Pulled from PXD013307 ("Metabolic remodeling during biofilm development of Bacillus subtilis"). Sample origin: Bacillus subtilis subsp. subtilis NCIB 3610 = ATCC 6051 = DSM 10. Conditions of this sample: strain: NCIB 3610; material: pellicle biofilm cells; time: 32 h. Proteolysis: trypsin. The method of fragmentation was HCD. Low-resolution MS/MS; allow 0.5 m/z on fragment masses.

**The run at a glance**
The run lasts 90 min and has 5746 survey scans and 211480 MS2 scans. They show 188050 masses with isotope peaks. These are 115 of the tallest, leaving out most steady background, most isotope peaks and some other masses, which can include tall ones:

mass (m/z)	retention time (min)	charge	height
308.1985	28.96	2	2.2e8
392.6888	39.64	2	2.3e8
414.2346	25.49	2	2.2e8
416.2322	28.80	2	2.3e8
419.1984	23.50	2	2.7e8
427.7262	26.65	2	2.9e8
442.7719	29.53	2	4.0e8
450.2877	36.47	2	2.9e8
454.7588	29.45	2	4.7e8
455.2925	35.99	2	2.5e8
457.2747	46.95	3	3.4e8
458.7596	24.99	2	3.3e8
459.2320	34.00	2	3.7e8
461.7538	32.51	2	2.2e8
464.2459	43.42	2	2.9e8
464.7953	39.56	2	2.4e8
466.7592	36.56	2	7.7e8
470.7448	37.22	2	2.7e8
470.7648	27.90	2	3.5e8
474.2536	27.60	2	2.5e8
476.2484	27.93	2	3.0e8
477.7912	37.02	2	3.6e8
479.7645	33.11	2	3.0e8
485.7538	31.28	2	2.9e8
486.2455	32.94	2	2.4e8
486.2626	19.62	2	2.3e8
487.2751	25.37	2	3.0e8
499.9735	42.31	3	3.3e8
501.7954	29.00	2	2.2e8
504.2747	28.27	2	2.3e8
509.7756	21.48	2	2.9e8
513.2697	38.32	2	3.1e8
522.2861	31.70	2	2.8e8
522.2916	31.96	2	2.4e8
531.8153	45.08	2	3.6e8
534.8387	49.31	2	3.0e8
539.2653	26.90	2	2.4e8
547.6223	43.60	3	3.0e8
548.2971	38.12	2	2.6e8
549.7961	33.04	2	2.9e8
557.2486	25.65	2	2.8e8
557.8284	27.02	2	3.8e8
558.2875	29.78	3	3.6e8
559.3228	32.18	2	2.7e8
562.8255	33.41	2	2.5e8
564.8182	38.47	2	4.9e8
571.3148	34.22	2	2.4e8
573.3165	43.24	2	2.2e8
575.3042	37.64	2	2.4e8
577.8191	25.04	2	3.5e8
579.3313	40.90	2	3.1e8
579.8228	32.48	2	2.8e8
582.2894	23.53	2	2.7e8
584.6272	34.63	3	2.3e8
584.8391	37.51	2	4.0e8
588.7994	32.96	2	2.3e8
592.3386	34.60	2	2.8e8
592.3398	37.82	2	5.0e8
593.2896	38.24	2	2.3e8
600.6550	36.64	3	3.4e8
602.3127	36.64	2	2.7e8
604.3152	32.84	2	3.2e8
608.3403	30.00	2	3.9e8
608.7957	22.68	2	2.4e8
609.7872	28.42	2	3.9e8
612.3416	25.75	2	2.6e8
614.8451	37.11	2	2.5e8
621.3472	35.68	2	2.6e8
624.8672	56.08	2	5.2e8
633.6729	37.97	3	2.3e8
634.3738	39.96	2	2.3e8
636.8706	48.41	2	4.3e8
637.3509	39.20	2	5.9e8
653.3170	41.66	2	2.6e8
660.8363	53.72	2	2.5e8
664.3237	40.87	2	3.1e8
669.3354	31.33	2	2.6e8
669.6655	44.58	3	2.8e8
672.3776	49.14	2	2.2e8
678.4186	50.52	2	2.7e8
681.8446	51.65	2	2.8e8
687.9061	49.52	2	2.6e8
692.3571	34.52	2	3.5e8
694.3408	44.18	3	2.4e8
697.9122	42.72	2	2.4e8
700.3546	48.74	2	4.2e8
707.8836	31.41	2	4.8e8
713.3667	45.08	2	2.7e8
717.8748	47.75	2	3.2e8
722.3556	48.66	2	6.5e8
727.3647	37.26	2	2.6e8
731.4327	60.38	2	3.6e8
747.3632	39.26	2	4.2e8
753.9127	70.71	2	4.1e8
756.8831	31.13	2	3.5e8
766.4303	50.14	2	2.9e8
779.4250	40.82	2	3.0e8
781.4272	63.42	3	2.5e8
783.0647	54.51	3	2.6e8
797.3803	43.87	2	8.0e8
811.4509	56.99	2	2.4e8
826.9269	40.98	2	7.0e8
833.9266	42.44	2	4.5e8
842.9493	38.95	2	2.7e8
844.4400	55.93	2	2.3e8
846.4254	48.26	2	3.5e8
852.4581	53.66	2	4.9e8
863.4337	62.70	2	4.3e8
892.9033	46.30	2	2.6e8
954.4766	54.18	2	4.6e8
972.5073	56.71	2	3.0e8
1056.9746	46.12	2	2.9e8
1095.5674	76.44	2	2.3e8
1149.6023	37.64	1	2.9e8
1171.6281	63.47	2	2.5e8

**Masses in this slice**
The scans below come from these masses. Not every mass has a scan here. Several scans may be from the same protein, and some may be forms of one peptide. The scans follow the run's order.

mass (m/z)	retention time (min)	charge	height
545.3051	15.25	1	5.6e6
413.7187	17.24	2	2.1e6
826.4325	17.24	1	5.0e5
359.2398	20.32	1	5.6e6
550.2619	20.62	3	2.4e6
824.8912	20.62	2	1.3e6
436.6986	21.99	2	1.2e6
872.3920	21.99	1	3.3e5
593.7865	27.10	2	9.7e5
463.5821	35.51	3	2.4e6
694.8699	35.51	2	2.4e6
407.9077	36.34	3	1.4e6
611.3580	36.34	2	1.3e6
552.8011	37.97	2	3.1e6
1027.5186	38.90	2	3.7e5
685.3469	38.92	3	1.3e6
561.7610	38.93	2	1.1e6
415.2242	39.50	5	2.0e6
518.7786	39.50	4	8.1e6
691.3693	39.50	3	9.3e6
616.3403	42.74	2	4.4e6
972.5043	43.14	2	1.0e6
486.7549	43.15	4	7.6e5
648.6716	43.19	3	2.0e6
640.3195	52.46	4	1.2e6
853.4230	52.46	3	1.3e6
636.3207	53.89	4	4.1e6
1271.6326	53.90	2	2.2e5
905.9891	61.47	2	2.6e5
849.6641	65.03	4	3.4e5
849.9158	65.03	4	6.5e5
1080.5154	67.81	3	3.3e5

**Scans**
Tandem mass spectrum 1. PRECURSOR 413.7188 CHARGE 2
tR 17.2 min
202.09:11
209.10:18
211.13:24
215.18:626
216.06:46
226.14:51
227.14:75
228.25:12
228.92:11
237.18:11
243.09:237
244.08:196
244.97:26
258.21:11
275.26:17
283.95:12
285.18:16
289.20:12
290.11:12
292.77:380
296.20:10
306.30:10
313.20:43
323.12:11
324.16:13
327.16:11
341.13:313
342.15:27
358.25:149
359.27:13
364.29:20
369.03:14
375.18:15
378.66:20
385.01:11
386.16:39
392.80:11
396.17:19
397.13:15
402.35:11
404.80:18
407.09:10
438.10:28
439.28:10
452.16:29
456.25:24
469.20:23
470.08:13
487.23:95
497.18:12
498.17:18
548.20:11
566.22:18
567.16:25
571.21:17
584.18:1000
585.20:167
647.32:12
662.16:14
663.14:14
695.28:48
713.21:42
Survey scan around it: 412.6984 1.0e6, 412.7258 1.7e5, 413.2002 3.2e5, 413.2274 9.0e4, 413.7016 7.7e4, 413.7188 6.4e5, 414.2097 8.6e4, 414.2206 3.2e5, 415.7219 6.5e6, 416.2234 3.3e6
Fragment annotation: a2 at 215.18, y2-H2O at 226.14, y2-NH3 at 227.14, b2 at 243.09, y2 at 244.08, y5++ at 292.77, y3-NH3 at 341.13, y3 at 358.25, y3 iso1 at 359.27, b4-NH3 at 452.16, y4 at 487.23, y5-NH3 at 567.16, y5 at 584.18, y5 iso1 at 585.20, y6-H2O at 695.28, y6 at 713.21
Proposed peptide: LEPENPK, near certain, 99%

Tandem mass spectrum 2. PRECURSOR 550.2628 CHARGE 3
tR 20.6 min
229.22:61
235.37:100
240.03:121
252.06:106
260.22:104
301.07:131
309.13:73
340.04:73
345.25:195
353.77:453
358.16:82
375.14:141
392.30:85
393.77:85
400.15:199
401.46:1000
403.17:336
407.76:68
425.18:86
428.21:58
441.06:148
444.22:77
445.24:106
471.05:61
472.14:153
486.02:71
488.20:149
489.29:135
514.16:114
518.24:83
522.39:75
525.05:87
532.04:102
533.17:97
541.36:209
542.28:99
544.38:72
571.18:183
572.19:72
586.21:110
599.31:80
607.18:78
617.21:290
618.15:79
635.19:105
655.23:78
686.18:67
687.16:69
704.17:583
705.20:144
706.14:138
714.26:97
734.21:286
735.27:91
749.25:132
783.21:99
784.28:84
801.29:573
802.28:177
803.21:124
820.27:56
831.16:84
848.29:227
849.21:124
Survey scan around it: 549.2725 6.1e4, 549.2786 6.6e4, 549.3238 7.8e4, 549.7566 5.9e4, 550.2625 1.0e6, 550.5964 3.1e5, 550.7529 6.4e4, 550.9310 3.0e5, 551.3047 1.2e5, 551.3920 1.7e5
Fragment annotation: y2 at 260.22, y5++ at 309.13, b3 at 400.15, y7++ at 401.46, y4 at 488.20, b4 at 514.16, b5 at 571.18, y5-H2O at 599.31, y5 at 617.21, y5 iso1 at 618.15, y6 at 704.17, y6 iso1 at 705.20, b6 at 734.21, b6 iso1 at 735.27, y7 at 801.29, y7 iso1 at 802.28, b7 at 848.29, b7 iso1 at 849.21
Proposed peptide: VYHNGYNPSENNIK, near certain, 99%

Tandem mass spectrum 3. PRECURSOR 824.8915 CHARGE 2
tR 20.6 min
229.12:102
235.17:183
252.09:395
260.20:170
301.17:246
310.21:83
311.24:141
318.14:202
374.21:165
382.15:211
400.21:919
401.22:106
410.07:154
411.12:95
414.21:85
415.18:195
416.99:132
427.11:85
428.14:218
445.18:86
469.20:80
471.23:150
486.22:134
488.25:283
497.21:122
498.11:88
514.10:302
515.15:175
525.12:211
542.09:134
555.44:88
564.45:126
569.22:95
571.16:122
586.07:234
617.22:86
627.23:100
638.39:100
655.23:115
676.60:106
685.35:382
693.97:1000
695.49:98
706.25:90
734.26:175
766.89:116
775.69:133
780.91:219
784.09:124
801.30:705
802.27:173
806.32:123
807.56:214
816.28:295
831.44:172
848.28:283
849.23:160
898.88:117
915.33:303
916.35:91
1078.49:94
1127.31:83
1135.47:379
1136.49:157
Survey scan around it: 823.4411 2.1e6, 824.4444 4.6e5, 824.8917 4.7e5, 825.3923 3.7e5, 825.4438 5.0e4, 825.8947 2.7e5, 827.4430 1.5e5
The same neutral mass as scan 2, at another charge and at about the same time. The peaks in common include that scan's b4, b5, b6, b7, y2, y4, y5 and y7.
Fragment annotation: a2 at 235.17, y2 at 260.20, y3 at 374.21, b3-H2O at 382.15, b3 at 400.21, b3 iso1 at 401.22, y4-NH3 at 471.23, a4 at 486.22, y4 at 488.25, b4-NH3 at 497.21, b4 at 514.10, b5 at 571.16, y5 at 617.22, y12++ at 693.97, a6 at 706.25, b6 at 734.26, y7 at 801.30, y7 iso1 at 802.27, b7 at 848.28, b7 iso1 at 849.23, y8 at 915.33, y8 iso1 at 916.35, y9 at 1078.49, y10 at 1135.47, y10 iso1 at 1136.49
Proposed peptide: VYHNGYNPSENNIK, near certain, 99%

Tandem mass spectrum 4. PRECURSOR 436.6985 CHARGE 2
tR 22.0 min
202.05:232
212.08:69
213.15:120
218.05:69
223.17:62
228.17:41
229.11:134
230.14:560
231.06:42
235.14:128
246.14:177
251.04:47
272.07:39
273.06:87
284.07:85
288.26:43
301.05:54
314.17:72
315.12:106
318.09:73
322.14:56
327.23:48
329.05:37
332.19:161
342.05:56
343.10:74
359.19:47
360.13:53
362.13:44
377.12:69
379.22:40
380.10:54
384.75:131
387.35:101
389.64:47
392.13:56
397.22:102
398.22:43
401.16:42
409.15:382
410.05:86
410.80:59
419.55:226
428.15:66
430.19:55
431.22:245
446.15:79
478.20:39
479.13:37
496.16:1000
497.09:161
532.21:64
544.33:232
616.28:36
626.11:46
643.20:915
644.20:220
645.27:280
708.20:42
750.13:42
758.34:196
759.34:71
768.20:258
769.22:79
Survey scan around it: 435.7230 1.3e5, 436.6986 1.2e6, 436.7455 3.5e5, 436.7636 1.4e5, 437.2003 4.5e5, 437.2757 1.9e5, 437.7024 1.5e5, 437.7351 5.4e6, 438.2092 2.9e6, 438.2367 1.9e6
Fragment annotation: a2 at 202.05, b2-H2O at 212.08, b2-NH3 at 213.15, y2-H2O at 228.17, y2-NH3 at 229.11, b2 at 230.14, y2 at 246.14, b3-H2O at 359.19, b3-NH3 at 360.13, b3 at 377.12, y3-NH3 at 392.13, y3 at 409.15, y3 iso1 at 410.05, b4-H2O at 446.15, y4-H2O at 478.20, y4 at 496.16, y4 iso1 at 497.09, y5 at 643.20, y5 iso1 at 644.20, y6 at 758.34, y6 iso1 at 759.34
Proposed peptide: NDFSYAR, near certain, 99%

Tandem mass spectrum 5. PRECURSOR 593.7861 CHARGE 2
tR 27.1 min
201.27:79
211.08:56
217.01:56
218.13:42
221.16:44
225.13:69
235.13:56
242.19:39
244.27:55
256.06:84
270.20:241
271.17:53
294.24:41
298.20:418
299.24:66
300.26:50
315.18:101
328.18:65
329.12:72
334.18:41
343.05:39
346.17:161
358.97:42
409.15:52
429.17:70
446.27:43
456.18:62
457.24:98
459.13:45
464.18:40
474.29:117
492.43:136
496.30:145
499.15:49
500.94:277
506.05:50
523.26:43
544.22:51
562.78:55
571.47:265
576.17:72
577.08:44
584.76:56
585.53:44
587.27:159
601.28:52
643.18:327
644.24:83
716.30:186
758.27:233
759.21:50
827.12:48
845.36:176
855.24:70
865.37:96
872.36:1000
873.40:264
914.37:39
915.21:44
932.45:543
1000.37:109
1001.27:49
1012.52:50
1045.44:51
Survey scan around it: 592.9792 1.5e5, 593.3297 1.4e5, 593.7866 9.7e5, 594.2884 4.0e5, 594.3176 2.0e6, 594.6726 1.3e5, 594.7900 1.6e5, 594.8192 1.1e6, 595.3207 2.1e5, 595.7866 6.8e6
Against scan 4, the neutral mass is about 314.18 Da heavier. The peaks in common include that scan's y3, y4, y5 and y6. Moved by the same mass: scan 4's b2 to 544.22 (b4 here).
Fragment annotation: b2-NH3 at 298.20, b2 at 315.18, b5++ at 346.17, y3 at 409.15, b3 at 429.17, y4 at 496.30, y8++ at 500.94, b4 at 544.22, y5 at 643.18, y5 iso1 at 644.24, y6 at 758.27, y6 iso1 at 759.21, y7-NH3 at 855.24, y7 at 872.36, y7 iso1 at 873.40, y8 at 1000.37, y8 iso1 at 1001.27, b8 at 1012.52
Proposed peptide: WKNDFSYAR, near certain, 99%

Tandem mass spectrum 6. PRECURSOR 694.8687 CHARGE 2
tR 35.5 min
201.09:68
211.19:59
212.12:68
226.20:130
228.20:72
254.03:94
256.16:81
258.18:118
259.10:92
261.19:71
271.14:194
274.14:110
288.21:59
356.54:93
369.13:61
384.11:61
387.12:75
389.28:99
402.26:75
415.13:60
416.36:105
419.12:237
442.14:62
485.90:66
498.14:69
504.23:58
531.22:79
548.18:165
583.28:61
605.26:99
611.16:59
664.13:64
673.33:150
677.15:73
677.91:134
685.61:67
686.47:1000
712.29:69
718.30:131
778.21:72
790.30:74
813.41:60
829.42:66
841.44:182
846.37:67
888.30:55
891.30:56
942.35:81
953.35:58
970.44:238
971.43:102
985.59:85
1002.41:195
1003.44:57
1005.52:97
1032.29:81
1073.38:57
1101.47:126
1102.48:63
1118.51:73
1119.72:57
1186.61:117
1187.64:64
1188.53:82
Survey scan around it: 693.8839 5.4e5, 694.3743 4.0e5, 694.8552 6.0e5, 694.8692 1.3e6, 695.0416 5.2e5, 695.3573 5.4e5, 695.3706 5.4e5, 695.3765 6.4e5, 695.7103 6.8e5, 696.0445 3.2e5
Fragment annotation: b2-NH3 at 254.03, b2 at 271.14, y2 at 288.21, b3 at 384.11, y3-NH3 at 402.26, y3 at 419.12, b4 at 498.14, y4-NH3 at 531.22, y4 at 548.18, a5 at 583.28, b6 at 712.29, a7 at 813.41, b7 at 841.44, b8-NH3 at 953.35, b8 at 970.44, b8 iso1 at 971.43, y8 at 1005.52, b9 at 1101.47, b9 iso1 at 1102.48, y9 at 1118.51, a10 at 1186.61
Proposed peptide: RNINLTEEMLR, near certain, 99%

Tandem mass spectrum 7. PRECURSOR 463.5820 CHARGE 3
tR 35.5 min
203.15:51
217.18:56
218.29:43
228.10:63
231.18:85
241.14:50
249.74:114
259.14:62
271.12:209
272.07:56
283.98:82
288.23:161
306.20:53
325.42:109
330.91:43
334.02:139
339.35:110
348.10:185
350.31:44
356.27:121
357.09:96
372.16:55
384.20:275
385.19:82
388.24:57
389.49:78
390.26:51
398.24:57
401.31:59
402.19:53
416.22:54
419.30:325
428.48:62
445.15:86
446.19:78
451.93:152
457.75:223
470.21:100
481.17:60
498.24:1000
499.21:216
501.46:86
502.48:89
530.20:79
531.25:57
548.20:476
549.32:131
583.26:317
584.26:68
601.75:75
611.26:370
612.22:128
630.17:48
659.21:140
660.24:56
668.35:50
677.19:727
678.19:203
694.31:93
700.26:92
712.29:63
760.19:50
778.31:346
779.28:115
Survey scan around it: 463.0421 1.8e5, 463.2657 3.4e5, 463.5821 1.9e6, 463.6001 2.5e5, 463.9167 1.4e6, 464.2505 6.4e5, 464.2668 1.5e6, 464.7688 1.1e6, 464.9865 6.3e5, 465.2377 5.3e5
The same neutral mass as scan 6, at another charge and at about the same time. Shared peaks include that scan's b2, b3, b4, b6, y2, y3 and y4.
Fragment annotation: b4++ at 249.74, b2 at 271.12, y2 at 288.23, b5++ at 306.20, y5++ at 339.35, a3 at 356.27, b3 at 384.20, b3 iso1 at 385.19, y3 at 419.30, precursor-H2O+++ at 457.75, a4 at 470.21, b4-NH3 at 481.17, b4 at 498.24, b4 iso1 at 499.21, y4-H2O at 530.20, y4 at 548.20, y4 iso1 at 549.32, b5 at 611.26, b5 iso1 at 612.22, y5 at 677.19, y5 iso1 at 678.19, b6 at 712.29, y6 at 778.31, y6 iso1 at 779.28
Proposed peptide: RNINLTEEMLR, near certain, 99%

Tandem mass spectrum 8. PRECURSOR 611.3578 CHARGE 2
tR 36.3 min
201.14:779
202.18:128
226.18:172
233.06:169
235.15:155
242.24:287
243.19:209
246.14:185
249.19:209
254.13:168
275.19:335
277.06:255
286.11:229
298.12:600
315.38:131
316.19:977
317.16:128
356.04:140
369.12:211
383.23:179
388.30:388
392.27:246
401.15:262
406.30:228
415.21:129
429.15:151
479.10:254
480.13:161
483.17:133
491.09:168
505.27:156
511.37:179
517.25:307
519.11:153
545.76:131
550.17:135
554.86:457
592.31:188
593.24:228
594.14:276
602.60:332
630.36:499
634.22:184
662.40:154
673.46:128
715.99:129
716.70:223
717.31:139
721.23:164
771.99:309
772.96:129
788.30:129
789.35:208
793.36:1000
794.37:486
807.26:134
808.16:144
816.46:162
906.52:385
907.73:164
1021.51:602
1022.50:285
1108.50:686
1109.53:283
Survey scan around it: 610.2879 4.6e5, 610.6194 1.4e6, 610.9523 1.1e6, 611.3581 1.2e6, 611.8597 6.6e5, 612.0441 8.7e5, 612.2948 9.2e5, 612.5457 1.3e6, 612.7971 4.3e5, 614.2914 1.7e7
Fragment annotation: b2 at 201.14, y2 at 275.19, b3-H2O at 298.12, b3 at 316.19, y3 at 388.30, a4 at 401.15, b4 at 429.15, y8++ at 511.37, y4 at 517.25, y9++ at 554.86, b5 at 592.31, precursor-H2O++ at 602.60, y5 at 630.36, y6 at 793.36, y6 iso1 at 794.37, b7-H2O at 816.46, y7 at 906.52, y8 at 1021.51, y8 iso1 at 1022.50, y9 at 1108.50, y9 iso1 at 1109.53
Proposed peptide: LSDIYLELKK, near certain, 99%

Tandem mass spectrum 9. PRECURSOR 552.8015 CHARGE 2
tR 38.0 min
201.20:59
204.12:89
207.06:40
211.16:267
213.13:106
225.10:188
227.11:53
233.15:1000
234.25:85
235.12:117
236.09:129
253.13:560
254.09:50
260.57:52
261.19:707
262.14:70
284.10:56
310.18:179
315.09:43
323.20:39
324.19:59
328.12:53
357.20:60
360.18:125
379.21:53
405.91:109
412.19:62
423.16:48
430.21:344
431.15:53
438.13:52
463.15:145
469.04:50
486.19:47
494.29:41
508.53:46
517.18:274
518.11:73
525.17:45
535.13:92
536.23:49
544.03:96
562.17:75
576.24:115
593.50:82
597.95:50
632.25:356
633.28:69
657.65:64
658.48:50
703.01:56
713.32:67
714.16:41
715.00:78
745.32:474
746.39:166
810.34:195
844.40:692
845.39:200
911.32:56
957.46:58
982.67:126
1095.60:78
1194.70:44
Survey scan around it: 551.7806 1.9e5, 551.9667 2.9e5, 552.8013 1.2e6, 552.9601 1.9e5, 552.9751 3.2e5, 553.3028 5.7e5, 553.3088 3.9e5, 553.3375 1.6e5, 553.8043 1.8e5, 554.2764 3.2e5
Fragment annotation: y2 at 204.12, a2 at 233.15, b2 at 261.19, y3-H2O at 315.09, b3 at 360.18, y4-H2O at 412.19, y4 at 430.21, y4 iso1 at 431.15, y5 at 517.18, y5 iso1 at 518.11, precursor-H2O++ at 544.03, y6 at 632.25, y6 iso1 at 633.28, y7 at 745.32, y7 iso1 at 746.39, y8 at 844.40, y8 iso1 at 845.39, y9 at 957.46
Proposed peptide: FLVIDSPEGK, near certain, 99%

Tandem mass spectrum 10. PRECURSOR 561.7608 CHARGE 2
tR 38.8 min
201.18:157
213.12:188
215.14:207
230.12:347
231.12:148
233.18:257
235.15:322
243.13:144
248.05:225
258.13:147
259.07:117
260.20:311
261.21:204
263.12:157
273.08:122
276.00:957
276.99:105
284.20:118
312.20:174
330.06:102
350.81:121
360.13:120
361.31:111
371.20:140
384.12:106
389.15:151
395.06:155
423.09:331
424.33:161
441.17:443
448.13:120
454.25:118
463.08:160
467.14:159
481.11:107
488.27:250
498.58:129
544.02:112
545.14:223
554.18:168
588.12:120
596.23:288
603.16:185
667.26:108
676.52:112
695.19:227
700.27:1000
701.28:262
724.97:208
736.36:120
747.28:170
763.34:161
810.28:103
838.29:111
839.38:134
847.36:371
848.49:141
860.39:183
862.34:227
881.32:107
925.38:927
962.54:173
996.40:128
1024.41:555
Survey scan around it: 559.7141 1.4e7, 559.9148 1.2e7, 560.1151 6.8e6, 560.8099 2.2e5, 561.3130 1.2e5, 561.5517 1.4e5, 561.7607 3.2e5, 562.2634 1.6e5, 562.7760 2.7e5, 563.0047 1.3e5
Fragment annotation: y2-NH3 at 243.13, a2 at 248.05, y2 at 260.20, b2 at 276.00, y6++ at 350.81, y3-H2O at 371.20, y3 at 389.15, a3 at 395.06, b3 at 423.09, y4 at 488.27, y5 at 603.16, y6 at 700.27, y6 iso1 at 701.28, y7 at 847.36, y7 iso1 at 848.49, y8 at 962.54
Proposed peptide: C(cam)DFPDVEIK, near certain, 99%

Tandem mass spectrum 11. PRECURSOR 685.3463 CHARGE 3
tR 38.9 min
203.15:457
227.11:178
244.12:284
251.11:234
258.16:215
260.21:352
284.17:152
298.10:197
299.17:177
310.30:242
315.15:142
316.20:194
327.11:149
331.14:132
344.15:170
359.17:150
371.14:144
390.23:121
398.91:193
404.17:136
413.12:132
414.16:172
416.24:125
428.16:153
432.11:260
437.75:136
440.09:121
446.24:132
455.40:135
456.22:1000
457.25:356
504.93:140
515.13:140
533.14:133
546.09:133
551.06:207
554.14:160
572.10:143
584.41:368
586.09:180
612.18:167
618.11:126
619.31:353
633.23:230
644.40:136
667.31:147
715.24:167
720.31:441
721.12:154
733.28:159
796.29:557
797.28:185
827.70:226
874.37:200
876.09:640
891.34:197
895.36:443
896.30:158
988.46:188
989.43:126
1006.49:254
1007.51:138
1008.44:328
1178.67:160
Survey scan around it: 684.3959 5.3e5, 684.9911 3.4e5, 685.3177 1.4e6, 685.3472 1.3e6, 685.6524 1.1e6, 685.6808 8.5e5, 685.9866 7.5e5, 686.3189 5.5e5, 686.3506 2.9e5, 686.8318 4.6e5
Fragment annotation: b2 at 203.15, y4++ at 260.21, y3 at 390.23, y8++ at 504.93, y15+++ at 584.41, y5 at 633.23, y12++ at 720.31, y6 at 796.29, y6 iso1 at 797.28, y15++ at 876.09, y7 at 895.36, y7 iso1 at 896.30, y8 at 1008.44, y10 at 1178.67
Proposed peptide: SDTPTITC(cam)GIIVYNESKR, near certain, 99%

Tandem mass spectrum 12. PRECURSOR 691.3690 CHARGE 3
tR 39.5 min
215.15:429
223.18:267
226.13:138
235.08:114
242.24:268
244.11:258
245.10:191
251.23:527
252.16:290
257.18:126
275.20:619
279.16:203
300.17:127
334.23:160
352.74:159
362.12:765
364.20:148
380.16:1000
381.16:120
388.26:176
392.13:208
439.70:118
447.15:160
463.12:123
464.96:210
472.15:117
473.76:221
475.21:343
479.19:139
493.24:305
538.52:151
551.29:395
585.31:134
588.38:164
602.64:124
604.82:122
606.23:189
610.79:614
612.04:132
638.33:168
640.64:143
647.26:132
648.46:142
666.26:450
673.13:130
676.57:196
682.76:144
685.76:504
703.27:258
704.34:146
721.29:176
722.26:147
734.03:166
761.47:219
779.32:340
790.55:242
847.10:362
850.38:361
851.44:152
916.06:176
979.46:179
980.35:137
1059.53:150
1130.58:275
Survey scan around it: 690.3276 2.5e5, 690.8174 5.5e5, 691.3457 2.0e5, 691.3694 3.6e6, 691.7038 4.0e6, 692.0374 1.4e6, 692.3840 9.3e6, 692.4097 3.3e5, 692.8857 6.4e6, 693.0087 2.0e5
Fragment annotation: a2 at 215.15, y2-H2O at 257.18, y2 at 275.20, b3-H2O at 362.12, b3 at 380.16, b3 iso1 at 381.16, y3 at 388.26, b8-H2O++ at 473.76, b4-H2O at 475.21, b4 at 493.24, y4 at 551.29, b5 at 606.23, y15+++ at 610.79, b10++ or y10++ at 612.04, b11-H2O++ at 638.33, b11++ at 647.26, y5 at 666.26, y11++ at 676.57, b6 at 721.29, y12++ at 734.03, b13++ or y6-H2O at 761.47, y6 at 779.32, y13++ at 790.55, y14++ at 847.10, y7 at 850.38, y7 iso1 at 851.44, y8 at 979.46, y8 iso1 at 980.35
Proposed peptide: ELHLLDKDEEAIDYLKK, near certain, 99%

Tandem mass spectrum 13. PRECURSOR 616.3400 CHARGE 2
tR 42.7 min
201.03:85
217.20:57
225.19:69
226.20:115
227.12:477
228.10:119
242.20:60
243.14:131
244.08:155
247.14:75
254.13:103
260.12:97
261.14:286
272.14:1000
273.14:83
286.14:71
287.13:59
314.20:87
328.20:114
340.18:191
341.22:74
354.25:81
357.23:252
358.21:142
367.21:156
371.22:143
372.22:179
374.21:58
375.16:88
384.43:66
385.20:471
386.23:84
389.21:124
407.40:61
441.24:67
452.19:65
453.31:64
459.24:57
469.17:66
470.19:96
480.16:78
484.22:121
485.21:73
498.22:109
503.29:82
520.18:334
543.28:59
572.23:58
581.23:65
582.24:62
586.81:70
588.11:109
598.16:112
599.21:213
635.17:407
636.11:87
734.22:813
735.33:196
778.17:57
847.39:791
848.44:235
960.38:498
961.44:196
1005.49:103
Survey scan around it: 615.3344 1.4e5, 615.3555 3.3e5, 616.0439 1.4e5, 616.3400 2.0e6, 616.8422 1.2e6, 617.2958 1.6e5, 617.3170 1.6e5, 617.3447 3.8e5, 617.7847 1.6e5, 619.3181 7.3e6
Fragment annotation: y2-H2O at 243.14, a3 or y2-NH3 at 244.08, b3-H2O at 254.13, y2 at 261.14, b3 at 272.14, a4 at 357.23, b4-H2O at 367.21, y3-H2O at 371.22, y3-NH3 at 372.22, b4 at 385.20, b4 iso1 at 386.23, y3 at 389.21, b5 at 498.22, y4 at 520.18, y5 at 635.17, y5 iso1 at 636.11, y6 at 734.22, y6 iso1 at 735.33, y7 at 847.39, y7 iso1 at 848.44, y8 at 960.38, y8 iso1 at 961.44
Proposed peptide: SAILLVDMQNK, near certain, 99%

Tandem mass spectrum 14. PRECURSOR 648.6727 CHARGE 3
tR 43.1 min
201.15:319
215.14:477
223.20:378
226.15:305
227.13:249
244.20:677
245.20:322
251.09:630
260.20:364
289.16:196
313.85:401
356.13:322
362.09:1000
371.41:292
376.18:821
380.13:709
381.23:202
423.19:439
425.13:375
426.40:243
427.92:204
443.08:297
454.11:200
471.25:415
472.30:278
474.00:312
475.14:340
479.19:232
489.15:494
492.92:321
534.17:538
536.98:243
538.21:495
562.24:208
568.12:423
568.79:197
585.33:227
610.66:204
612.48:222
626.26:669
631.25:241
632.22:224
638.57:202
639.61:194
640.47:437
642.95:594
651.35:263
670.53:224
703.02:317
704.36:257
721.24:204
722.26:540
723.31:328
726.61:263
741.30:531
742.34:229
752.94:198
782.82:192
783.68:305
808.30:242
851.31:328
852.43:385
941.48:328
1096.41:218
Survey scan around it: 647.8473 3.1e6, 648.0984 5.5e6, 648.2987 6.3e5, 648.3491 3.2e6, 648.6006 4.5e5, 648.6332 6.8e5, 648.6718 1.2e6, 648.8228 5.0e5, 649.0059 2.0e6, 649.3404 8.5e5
Against scan 12, the neutral mass is about 128.09 Da lighter. The peaks in common include scan 12's b3 and b6. Moved by the same mass: that scan's y3 to 260.20 (y2 here), y4 to 423.19 (y3 here), y5 to 538.21 (y4 here), y6 to 651.35 (y5 here), y7 to 722.26 (y6 here).
Fragment annotation: a2 at 215.14, y2 at 260.20, b3 at 380.13, b3 iso1 at 381.23, y3 at 423.19, y4 at 538.21, y14+++ at 568.12, y10++ at 612.48, precursor-H2O+++ at 642.95, y5 at 651.35, b6 at 721.24, y6 at 722.26, y6 iso1 at 723.31, y12++ at 726.61, y13++ at 782.82, y7 or y14++ at 851.31
Proposed peptide: ELHLLDKDEEAIDYLK, near certain, 99%

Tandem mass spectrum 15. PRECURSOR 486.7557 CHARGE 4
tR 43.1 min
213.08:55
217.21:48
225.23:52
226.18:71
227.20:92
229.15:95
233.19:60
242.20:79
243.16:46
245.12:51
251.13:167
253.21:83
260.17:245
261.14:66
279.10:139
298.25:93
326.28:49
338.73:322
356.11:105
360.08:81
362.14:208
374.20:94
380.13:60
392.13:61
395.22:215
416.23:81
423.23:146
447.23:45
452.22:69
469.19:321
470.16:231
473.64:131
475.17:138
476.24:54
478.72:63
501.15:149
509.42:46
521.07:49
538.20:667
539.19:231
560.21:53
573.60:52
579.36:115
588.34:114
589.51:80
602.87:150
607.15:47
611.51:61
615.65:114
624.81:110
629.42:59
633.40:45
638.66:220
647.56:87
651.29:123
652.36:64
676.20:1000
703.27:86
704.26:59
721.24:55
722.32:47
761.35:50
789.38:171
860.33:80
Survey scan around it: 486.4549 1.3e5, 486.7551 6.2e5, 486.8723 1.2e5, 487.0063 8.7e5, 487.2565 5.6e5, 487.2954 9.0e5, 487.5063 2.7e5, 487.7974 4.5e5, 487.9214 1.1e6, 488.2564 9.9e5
The same neutral mass as scan 14, at another charge and at about the same time. Shared peaks include that scan's b3, b6, y2, y3, y4 and y5.
Fragment annotation: y2 at 260.17, b3-H2O or y6++ at 362.14, b3 at 380.13, y3 at 423.23, b4-H2O at 475.17, b4-H2O iso1 at 476.24, y4 at 538.20, y4 iso1 at 539.19, b5-H2O at 588.34, b10-H2O++ at 602.87, y5-H2O at 633.40, b11++ at 647.56, y5 at 651.29, y5 iso1 at 652.36, b6-H2O at 703.27, b6 at 721.24, b13++ at 761.35
Proposed peptide: ELHLLDKDEEAIDYLK, near certain, 99%

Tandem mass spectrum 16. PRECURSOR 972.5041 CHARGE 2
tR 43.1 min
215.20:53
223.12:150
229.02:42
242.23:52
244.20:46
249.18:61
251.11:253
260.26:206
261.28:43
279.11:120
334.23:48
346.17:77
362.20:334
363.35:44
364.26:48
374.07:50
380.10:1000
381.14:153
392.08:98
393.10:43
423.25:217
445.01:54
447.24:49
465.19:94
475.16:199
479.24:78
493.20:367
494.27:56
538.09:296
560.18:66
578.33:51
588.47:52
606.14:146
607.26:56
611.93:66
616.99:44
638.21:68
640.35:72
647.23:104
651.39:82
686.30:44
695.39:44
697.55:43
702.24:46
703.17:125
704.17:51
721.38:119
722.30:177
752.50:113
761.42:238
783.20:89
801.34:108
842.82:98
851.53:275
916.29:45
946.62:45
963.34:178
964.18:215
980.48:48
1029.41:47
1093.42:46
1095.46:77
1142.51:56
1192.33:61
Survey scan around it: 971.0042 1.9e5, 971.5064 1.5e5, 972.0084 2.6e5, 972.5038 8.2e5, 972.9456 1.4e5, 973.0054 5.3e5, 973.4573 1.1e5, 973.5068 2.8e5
Same neutral mass as scan 15, at another charge and at about the same time. Shared peaks include that scan's b3, b6, b11++, b13++, y2, y3, y4 and y5.
Fragment annotation: a2 at 215.20, y2-H2O at 242.23, y2 at 260.26, b3-H2O at 362.20, b3-H2O iso1 at 363.35, b3 at 380.10, b3 iso1 at 381.14, y3 at 423.25, a4 at 465.19, b4-H2O at 475.16, b4 at 493.20, b4 iso1 at 494.27, y4 at 538.09, a5 at 578.33, b5 at 606.14, b5 iso1 at 607.26, b11++ at 647.23, y5 at 651.39, b6-H2O at 703.17, b6-H2O iso1 at 704.17, b6 at 721.38, y6 at 722.30, b13++ at 761.42, y13++ at 783.20, y7 or y14++ at 851.53, y8 at 980.48, b9 at 1093.42, y9 at 1095.46
Proposed peptide: ELHLLDKDEEAIDYLK, near certain, 99%

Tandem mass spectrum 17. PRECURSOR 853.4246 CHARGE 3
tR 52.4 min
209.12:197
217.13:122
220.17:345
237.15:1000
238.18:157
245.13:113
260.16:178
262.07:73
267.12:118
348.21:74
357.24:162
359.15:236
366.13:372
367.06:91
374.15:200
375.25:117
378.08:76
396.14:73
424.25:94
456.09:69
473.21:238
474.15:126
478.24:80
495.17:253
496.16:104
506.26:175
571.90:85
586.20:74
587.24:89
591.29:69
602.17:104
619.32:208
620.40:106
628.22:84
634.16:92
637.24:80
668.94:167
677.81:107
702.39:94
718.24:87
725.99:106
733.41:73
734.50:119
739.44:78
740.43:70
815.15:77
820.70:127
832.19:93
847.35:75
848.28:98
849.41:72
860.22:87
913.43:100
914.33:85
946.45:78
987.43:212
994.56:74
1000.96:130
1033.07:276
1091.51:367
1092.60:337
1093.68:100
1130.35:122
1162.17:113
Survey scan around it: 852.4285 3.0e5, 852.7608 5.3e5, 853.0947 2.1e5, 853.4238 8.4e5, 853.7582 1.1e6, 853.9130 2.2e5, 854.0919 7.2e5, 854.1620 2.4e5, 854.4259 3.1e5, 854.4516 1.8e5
Fragment annotation: a2 at 209.12, b2 or y4++ at 237.15, y2 at 260.16, b3-H2O at 348.21, b3 at 366.13, b3 iso1 at 367.06, y3 at 374.15, y7++ at 424.25, y4 at 473.21, b4 at 495.17, b4 iso1 at 496.16, y5 at 586.20, b10++ at 634.16, y11-H2O++ at 637.24, b11-H2O++ at 668.94, b11++ at 677.81, y6 at 733.41, b12++ at 734.50, b6 at 739.44, b15++ at 913.43, b16++ at 987.43, y8 at 994.56, y9 at 1091.51, b9 at 1130.35
Proposed peptide: VHEEPM(ox)NYNHSLPFNFIVNLK, near certain, 99%

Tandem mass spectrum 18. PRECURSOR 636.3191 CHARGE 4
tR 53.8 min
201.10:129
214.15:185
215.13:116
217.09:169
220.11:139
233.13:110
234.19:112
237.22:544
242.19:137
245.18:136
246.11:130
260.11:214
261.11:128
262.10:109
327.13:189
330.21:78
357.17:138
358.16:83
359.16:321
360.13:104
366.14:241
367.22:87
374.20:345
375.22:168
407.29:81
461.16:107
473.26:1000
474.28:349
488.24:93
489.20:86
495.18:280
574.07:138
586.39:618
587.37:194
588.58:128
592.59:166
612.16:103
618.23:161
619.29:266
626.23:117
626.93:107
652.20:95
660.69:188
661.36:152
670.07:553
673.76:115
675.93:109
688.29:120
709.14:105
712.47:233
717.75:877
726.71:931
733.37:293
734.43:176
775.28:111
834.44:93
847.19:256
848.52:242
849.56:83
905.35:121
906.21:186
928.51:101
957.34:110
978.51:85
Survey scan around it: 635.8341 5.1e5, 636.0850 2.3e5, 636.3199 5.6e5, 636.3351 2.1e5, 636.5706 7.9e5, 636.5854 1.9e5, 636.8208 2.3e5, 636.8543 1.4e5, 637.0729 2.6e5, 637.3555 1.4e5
Compared with scan 17, this peptide measures about 16.00 Da lighter. Shared peaks include that scan's b3, b4, y2, y3, y4, y5 and y6. Shifted by that mass, divided by the ion's charge: scan 17's b10++ to 626.23, b11++ to 670.07, b15++ to 905.35.
Fragment annotation: b2 or y4++ at 237.22, y2-H2O at 242.19, y2 at 260.11, y3-NH3 at 357.17, b3 at 366.14, b3 iso1 at 367.22, y3 at 374.20, y4 at 473.26, y4 iso1 at 474.28, b4 at 495.18, y5 at 586.39, y5 iso1 at 587.37, b10++ at 626.23, b11++ at 670.07, b12++ or y18+++ at 726.71, y6 at 733.37, y6 iso1 at 734.43, b13++ at 775.28, b14++ at 848.52, b15++ at 905.35
Proposed peptide: VHEEPMNYNHSLPFNFIVNLK, near certain, 99%

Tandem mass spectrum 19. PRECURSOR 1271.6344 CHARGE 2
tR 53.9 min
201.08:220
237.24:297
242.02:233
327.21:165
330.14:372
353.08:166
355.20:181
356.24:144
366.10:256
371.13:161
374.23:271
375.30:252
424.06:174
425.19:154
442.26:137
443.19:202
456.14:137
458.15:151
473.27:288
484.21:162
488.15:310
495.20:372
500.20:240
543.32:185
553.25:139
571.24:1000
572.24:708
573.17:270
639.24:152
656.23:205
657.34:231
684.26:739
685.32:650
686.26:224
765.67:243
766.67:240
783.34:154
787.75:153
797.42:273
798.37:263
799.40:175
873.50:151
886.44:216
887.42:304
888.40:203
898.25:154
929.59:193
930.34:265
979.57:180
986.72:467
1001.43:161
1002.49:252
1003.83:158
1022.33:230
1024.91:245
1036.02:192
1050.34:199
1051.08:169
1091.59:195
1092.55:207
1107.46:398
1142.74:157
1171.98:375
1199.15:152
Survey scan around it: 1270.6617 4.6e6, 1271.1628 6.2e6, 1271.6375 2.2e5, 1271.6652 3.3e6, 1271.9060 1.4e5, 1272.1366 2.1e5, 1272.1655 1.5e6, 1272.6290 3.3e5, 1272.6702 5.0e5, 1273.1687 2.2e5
Same neutral mass as scan 18, in a different charge state and at about the same time. Shared peaks include that scan's b3, b4, y3 and y4.
Fragment annotation: b2 at 237.24, b3 at 366.10, y3 at 374.23, y4 at 473.27, b4 at 495.20, y9 at 1091.59
Proposed peptide: VHEEPMNYNHSLPFNFIVNLK, very likely, 90%

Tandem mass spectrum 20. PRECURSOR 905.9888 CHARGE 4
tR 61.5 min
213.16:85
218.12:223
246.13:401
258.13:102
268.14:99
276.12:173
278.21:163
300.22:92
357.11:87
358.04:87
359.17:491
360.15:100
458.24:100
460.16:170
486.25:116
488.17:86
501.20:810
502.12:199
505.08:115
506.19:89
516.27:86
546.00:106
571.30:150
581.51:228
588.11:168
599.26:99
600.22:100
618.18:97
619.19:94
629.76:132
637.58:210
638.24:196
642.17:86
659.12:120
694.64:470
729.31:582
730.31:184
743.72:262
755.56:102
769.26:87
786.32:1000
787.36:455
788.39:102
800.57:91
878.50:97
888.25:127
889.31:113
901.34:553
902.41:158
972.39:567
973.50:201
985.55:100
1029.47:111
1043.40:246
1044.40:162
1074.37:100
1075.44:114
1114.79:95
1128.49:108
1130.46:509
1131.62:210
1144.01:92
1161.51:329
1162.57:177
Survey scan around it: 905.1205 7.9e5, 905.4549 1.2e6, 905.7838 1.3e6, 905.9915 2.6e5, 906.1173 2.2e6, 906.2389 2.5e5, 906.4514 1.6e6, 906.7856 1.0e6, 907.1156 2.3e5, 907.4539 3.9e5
Fragment annotation: no ion series assigned
Proposed peptide: none found

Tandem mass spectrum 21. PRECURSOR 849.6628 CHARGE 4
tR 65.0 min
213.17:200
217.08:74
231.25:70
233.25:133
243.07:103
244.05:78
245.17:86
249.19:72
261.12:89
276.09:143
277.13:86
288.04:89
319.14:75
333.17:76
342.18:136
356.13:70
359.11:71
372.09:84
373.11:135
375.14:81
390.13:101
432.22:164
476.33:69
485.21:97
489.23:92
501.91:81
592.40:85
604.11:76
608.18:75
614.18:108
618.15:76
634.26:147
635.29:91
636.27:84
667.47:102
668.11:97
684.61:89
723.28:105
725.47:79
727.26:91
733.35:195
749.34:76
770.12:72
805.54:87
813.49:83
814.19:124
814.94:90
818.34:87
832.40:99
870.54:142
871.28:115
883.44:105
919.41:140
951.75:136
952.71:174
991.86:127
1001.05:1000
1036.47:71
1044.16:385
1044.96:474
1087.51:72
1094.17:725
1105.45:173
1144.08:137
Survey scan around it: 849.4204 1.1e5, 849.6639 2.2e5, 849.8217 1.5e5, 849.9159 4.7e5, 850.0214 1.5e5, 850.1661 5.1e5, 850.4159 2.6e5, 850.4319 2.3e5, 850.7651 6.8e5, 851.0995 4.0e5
Fragment annotation: b2 at 213.17, y3++ at 217.08, b3 at 342.18, y3 at 432.22, b8++ at 476.33, b4 at 489.23, y5 at 634.26, y16+++ at 667.47, b6 at 723.28, y12++ at 749.34, b7-H2O at 818.34, y14++ at 870.54, y17++ at 1044.16
Proposed peptide: VLEFFSIDC(cam)VVSPYIEEYTGHLYSDTRR, near certain, 99%

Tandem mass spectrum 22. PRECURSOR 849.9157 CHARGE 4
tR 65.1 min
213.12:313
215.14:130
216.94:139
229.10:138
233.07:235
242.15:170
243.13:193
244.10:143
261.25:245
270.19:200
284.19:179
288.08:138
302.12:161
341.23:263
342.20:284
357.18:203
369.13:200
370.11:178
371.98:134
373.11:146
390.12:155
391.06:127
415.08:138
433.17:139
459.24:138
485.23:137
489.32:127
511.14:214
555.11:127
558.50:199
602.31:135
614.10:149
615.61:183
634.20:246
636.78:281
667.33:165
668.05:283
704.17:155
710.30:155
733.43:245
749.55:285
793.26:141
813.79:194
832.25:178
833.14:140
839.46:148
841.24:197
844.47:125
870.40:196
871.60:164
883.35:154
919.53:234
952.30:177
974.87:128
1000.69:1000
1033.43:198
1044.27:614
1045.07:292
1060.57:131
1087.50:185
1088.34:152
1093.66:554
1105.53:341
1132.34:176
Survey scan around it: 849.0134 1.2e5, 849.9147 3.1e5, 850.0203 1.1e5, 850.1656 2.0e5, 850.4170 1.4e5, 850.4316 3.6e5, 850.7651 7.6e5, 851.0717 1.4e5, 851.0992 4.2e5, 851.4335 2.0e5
Fragment annotation: b2 at 213.12, b3 at 342.20, b4 at 489.32, y5 at 634.20, y12++ at 749.55, y14++ at 870.40, y15++ at 952.30, y16++ at 1000.69, y17++ at 1044.27, y18++ at 1093.66
Proposed peptide: VLEFFSIDC(cam)VVSPYIEEYTGHLYSDTRR as its M+1 isotope, near certain, 99%

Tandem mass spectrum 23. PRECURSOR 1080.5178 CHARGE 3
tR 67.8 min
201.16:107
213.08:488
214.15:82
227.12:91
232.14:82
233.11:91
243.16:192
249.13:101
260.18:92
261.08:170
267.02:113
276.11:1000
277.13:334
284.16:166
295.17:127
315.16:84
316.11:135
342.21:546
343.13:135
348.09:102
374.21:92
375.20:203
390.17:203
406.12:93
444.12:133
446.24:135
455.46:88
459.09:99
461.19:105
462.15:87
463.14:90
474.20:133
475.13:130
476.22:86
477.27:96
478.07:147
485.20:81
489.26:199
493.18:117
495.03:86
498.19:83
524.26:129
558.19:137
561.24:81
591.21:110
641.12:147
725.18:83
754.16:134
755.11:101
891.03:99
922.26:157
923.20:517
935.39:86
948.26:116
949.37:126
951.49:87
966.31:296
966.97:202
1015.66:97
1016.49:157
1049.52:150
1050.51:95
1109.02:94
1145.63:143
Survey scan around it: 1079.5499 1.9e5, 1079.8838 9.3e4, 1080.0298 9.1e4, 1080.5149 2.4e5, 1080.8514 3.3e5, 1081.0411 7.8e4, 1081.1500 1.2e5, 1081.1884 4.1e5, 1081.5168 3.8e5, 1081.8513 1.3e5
Compared with scan 21, the neutral mass is about 156.09 Da lighter. Shared peaks include scan 21's b2, b3 and b4. Shifted by that mass: that scan's y3 to 276.11 (y2 here), y5 to 478.07 (y4 here).
Fragment annotation: b2 at 213.08, y2 at 276.11, b3 at 342.21, y4-NH3 or a4 at 461.19, y4 at 478.07, b4 at 489.26, y5 at 641.12, y6 at 754.16, y15++ at 922.26, y8 at 948.26, b8 at 951.49, y24+++ at 966.97, y17++ at 1015.66, y9 at 1049.52, y9 iso1 at 1050.51
Proposed peptide: VLEFFSIDC(cam)VVSPYIEEYTGHLYSDTR, near certain, 99%

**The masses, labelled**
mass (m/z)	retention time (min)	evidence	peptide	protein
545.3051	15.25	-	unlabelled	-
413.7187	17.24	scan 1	LEPENPK	sunS
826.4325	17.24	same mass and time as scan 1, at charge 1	LEPENPK	sunS
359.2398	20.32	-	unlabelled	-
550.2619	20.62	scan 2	VYHNGYNPSENNIK	sunS
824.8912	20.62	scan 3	VYHNGYNPSENNIK	sunS
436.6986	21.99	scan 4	NDFSYAR	sunS
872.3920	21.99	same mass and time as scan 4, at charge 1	NDFSYAR	sunS
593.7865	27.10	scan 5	WKNDFSYAR	sunS
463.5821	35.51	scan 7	RNINLTEEMLR	sunS
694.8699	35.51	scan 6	RNINLTEEMLR	sunS
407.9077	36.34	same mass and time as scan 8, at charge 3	LSDIYLELKK	sunS
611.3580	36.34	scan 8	LSDIYLELKK	sunS
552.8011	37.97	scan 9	FLVIDSPEGK	ydgI
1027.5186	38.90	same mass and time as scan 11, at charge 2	SDTPTITC(cam)GIIVYNESKR	sunS
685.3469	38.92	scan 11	SDTPTITC(cam)GIIVYNESKR	sunS
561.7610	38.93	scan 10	C(cam)DFPDVEIK	sunS
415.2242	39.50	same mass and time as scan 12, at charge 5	ELHLLDKDEEAIDYLKK	sunS
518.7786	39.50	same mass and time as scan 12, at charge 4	ELHLLDKDEEAIDYLKK	sunS
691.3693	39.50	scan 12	ELHLLDKDEEAIDYLKK	sunS
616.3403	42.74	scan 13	SAILLVDMQNK	sunS
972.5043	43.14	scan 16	ELHLLDKDEEAIDYLK	sunS
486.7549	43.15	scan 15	ELHLLDKDEEAIDYLK	sunS
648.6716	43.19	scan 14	ELHLLDKDEEAIDYLK	sunS
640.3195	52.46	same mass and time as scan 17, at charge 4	VHEEPM(ox)NYNHSLPFNFIVNLK	sunS
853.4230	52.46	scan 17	VHEEPM(ox)NYNHSLPFNFIVNLK	sunS
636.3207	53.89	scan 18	VHEEPMNYNHSLPFNFIVNLK	sunS
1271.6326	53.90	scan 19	VHEEPMNYNHSLPFNFIVNLK	sunS
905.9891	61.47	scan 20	unlabelled	-
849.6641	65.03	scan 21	VLEFFSIDC(cam)VVSPYIEEYTGHLYSDTRR	sunS
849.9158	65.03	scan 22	VLEFFSIDC(cam)VVSPYIEEYTGHLYSDTRR as its M+1 isotope	sunS
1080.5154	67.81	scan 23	VLEFFSIDC(cam)VVSPYIEEYTGHLYSDTR	sunS

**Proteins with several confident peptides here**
- Scans 1, 2, 3, 4, 5, 6, 7, 8, 10, 11, 12, 13, 14, 15, 16, 17, 18, 19, 21, 22 and 23: 14 peptides of SPbeta prophage-derived glycosyltransferase SunS (sunS, O31986). These scans cover residues 3-12, 51-68, 100-108, 112-120, 155-182, 196-230, 235-252, 260-276 and 332-342 of its 422 residues.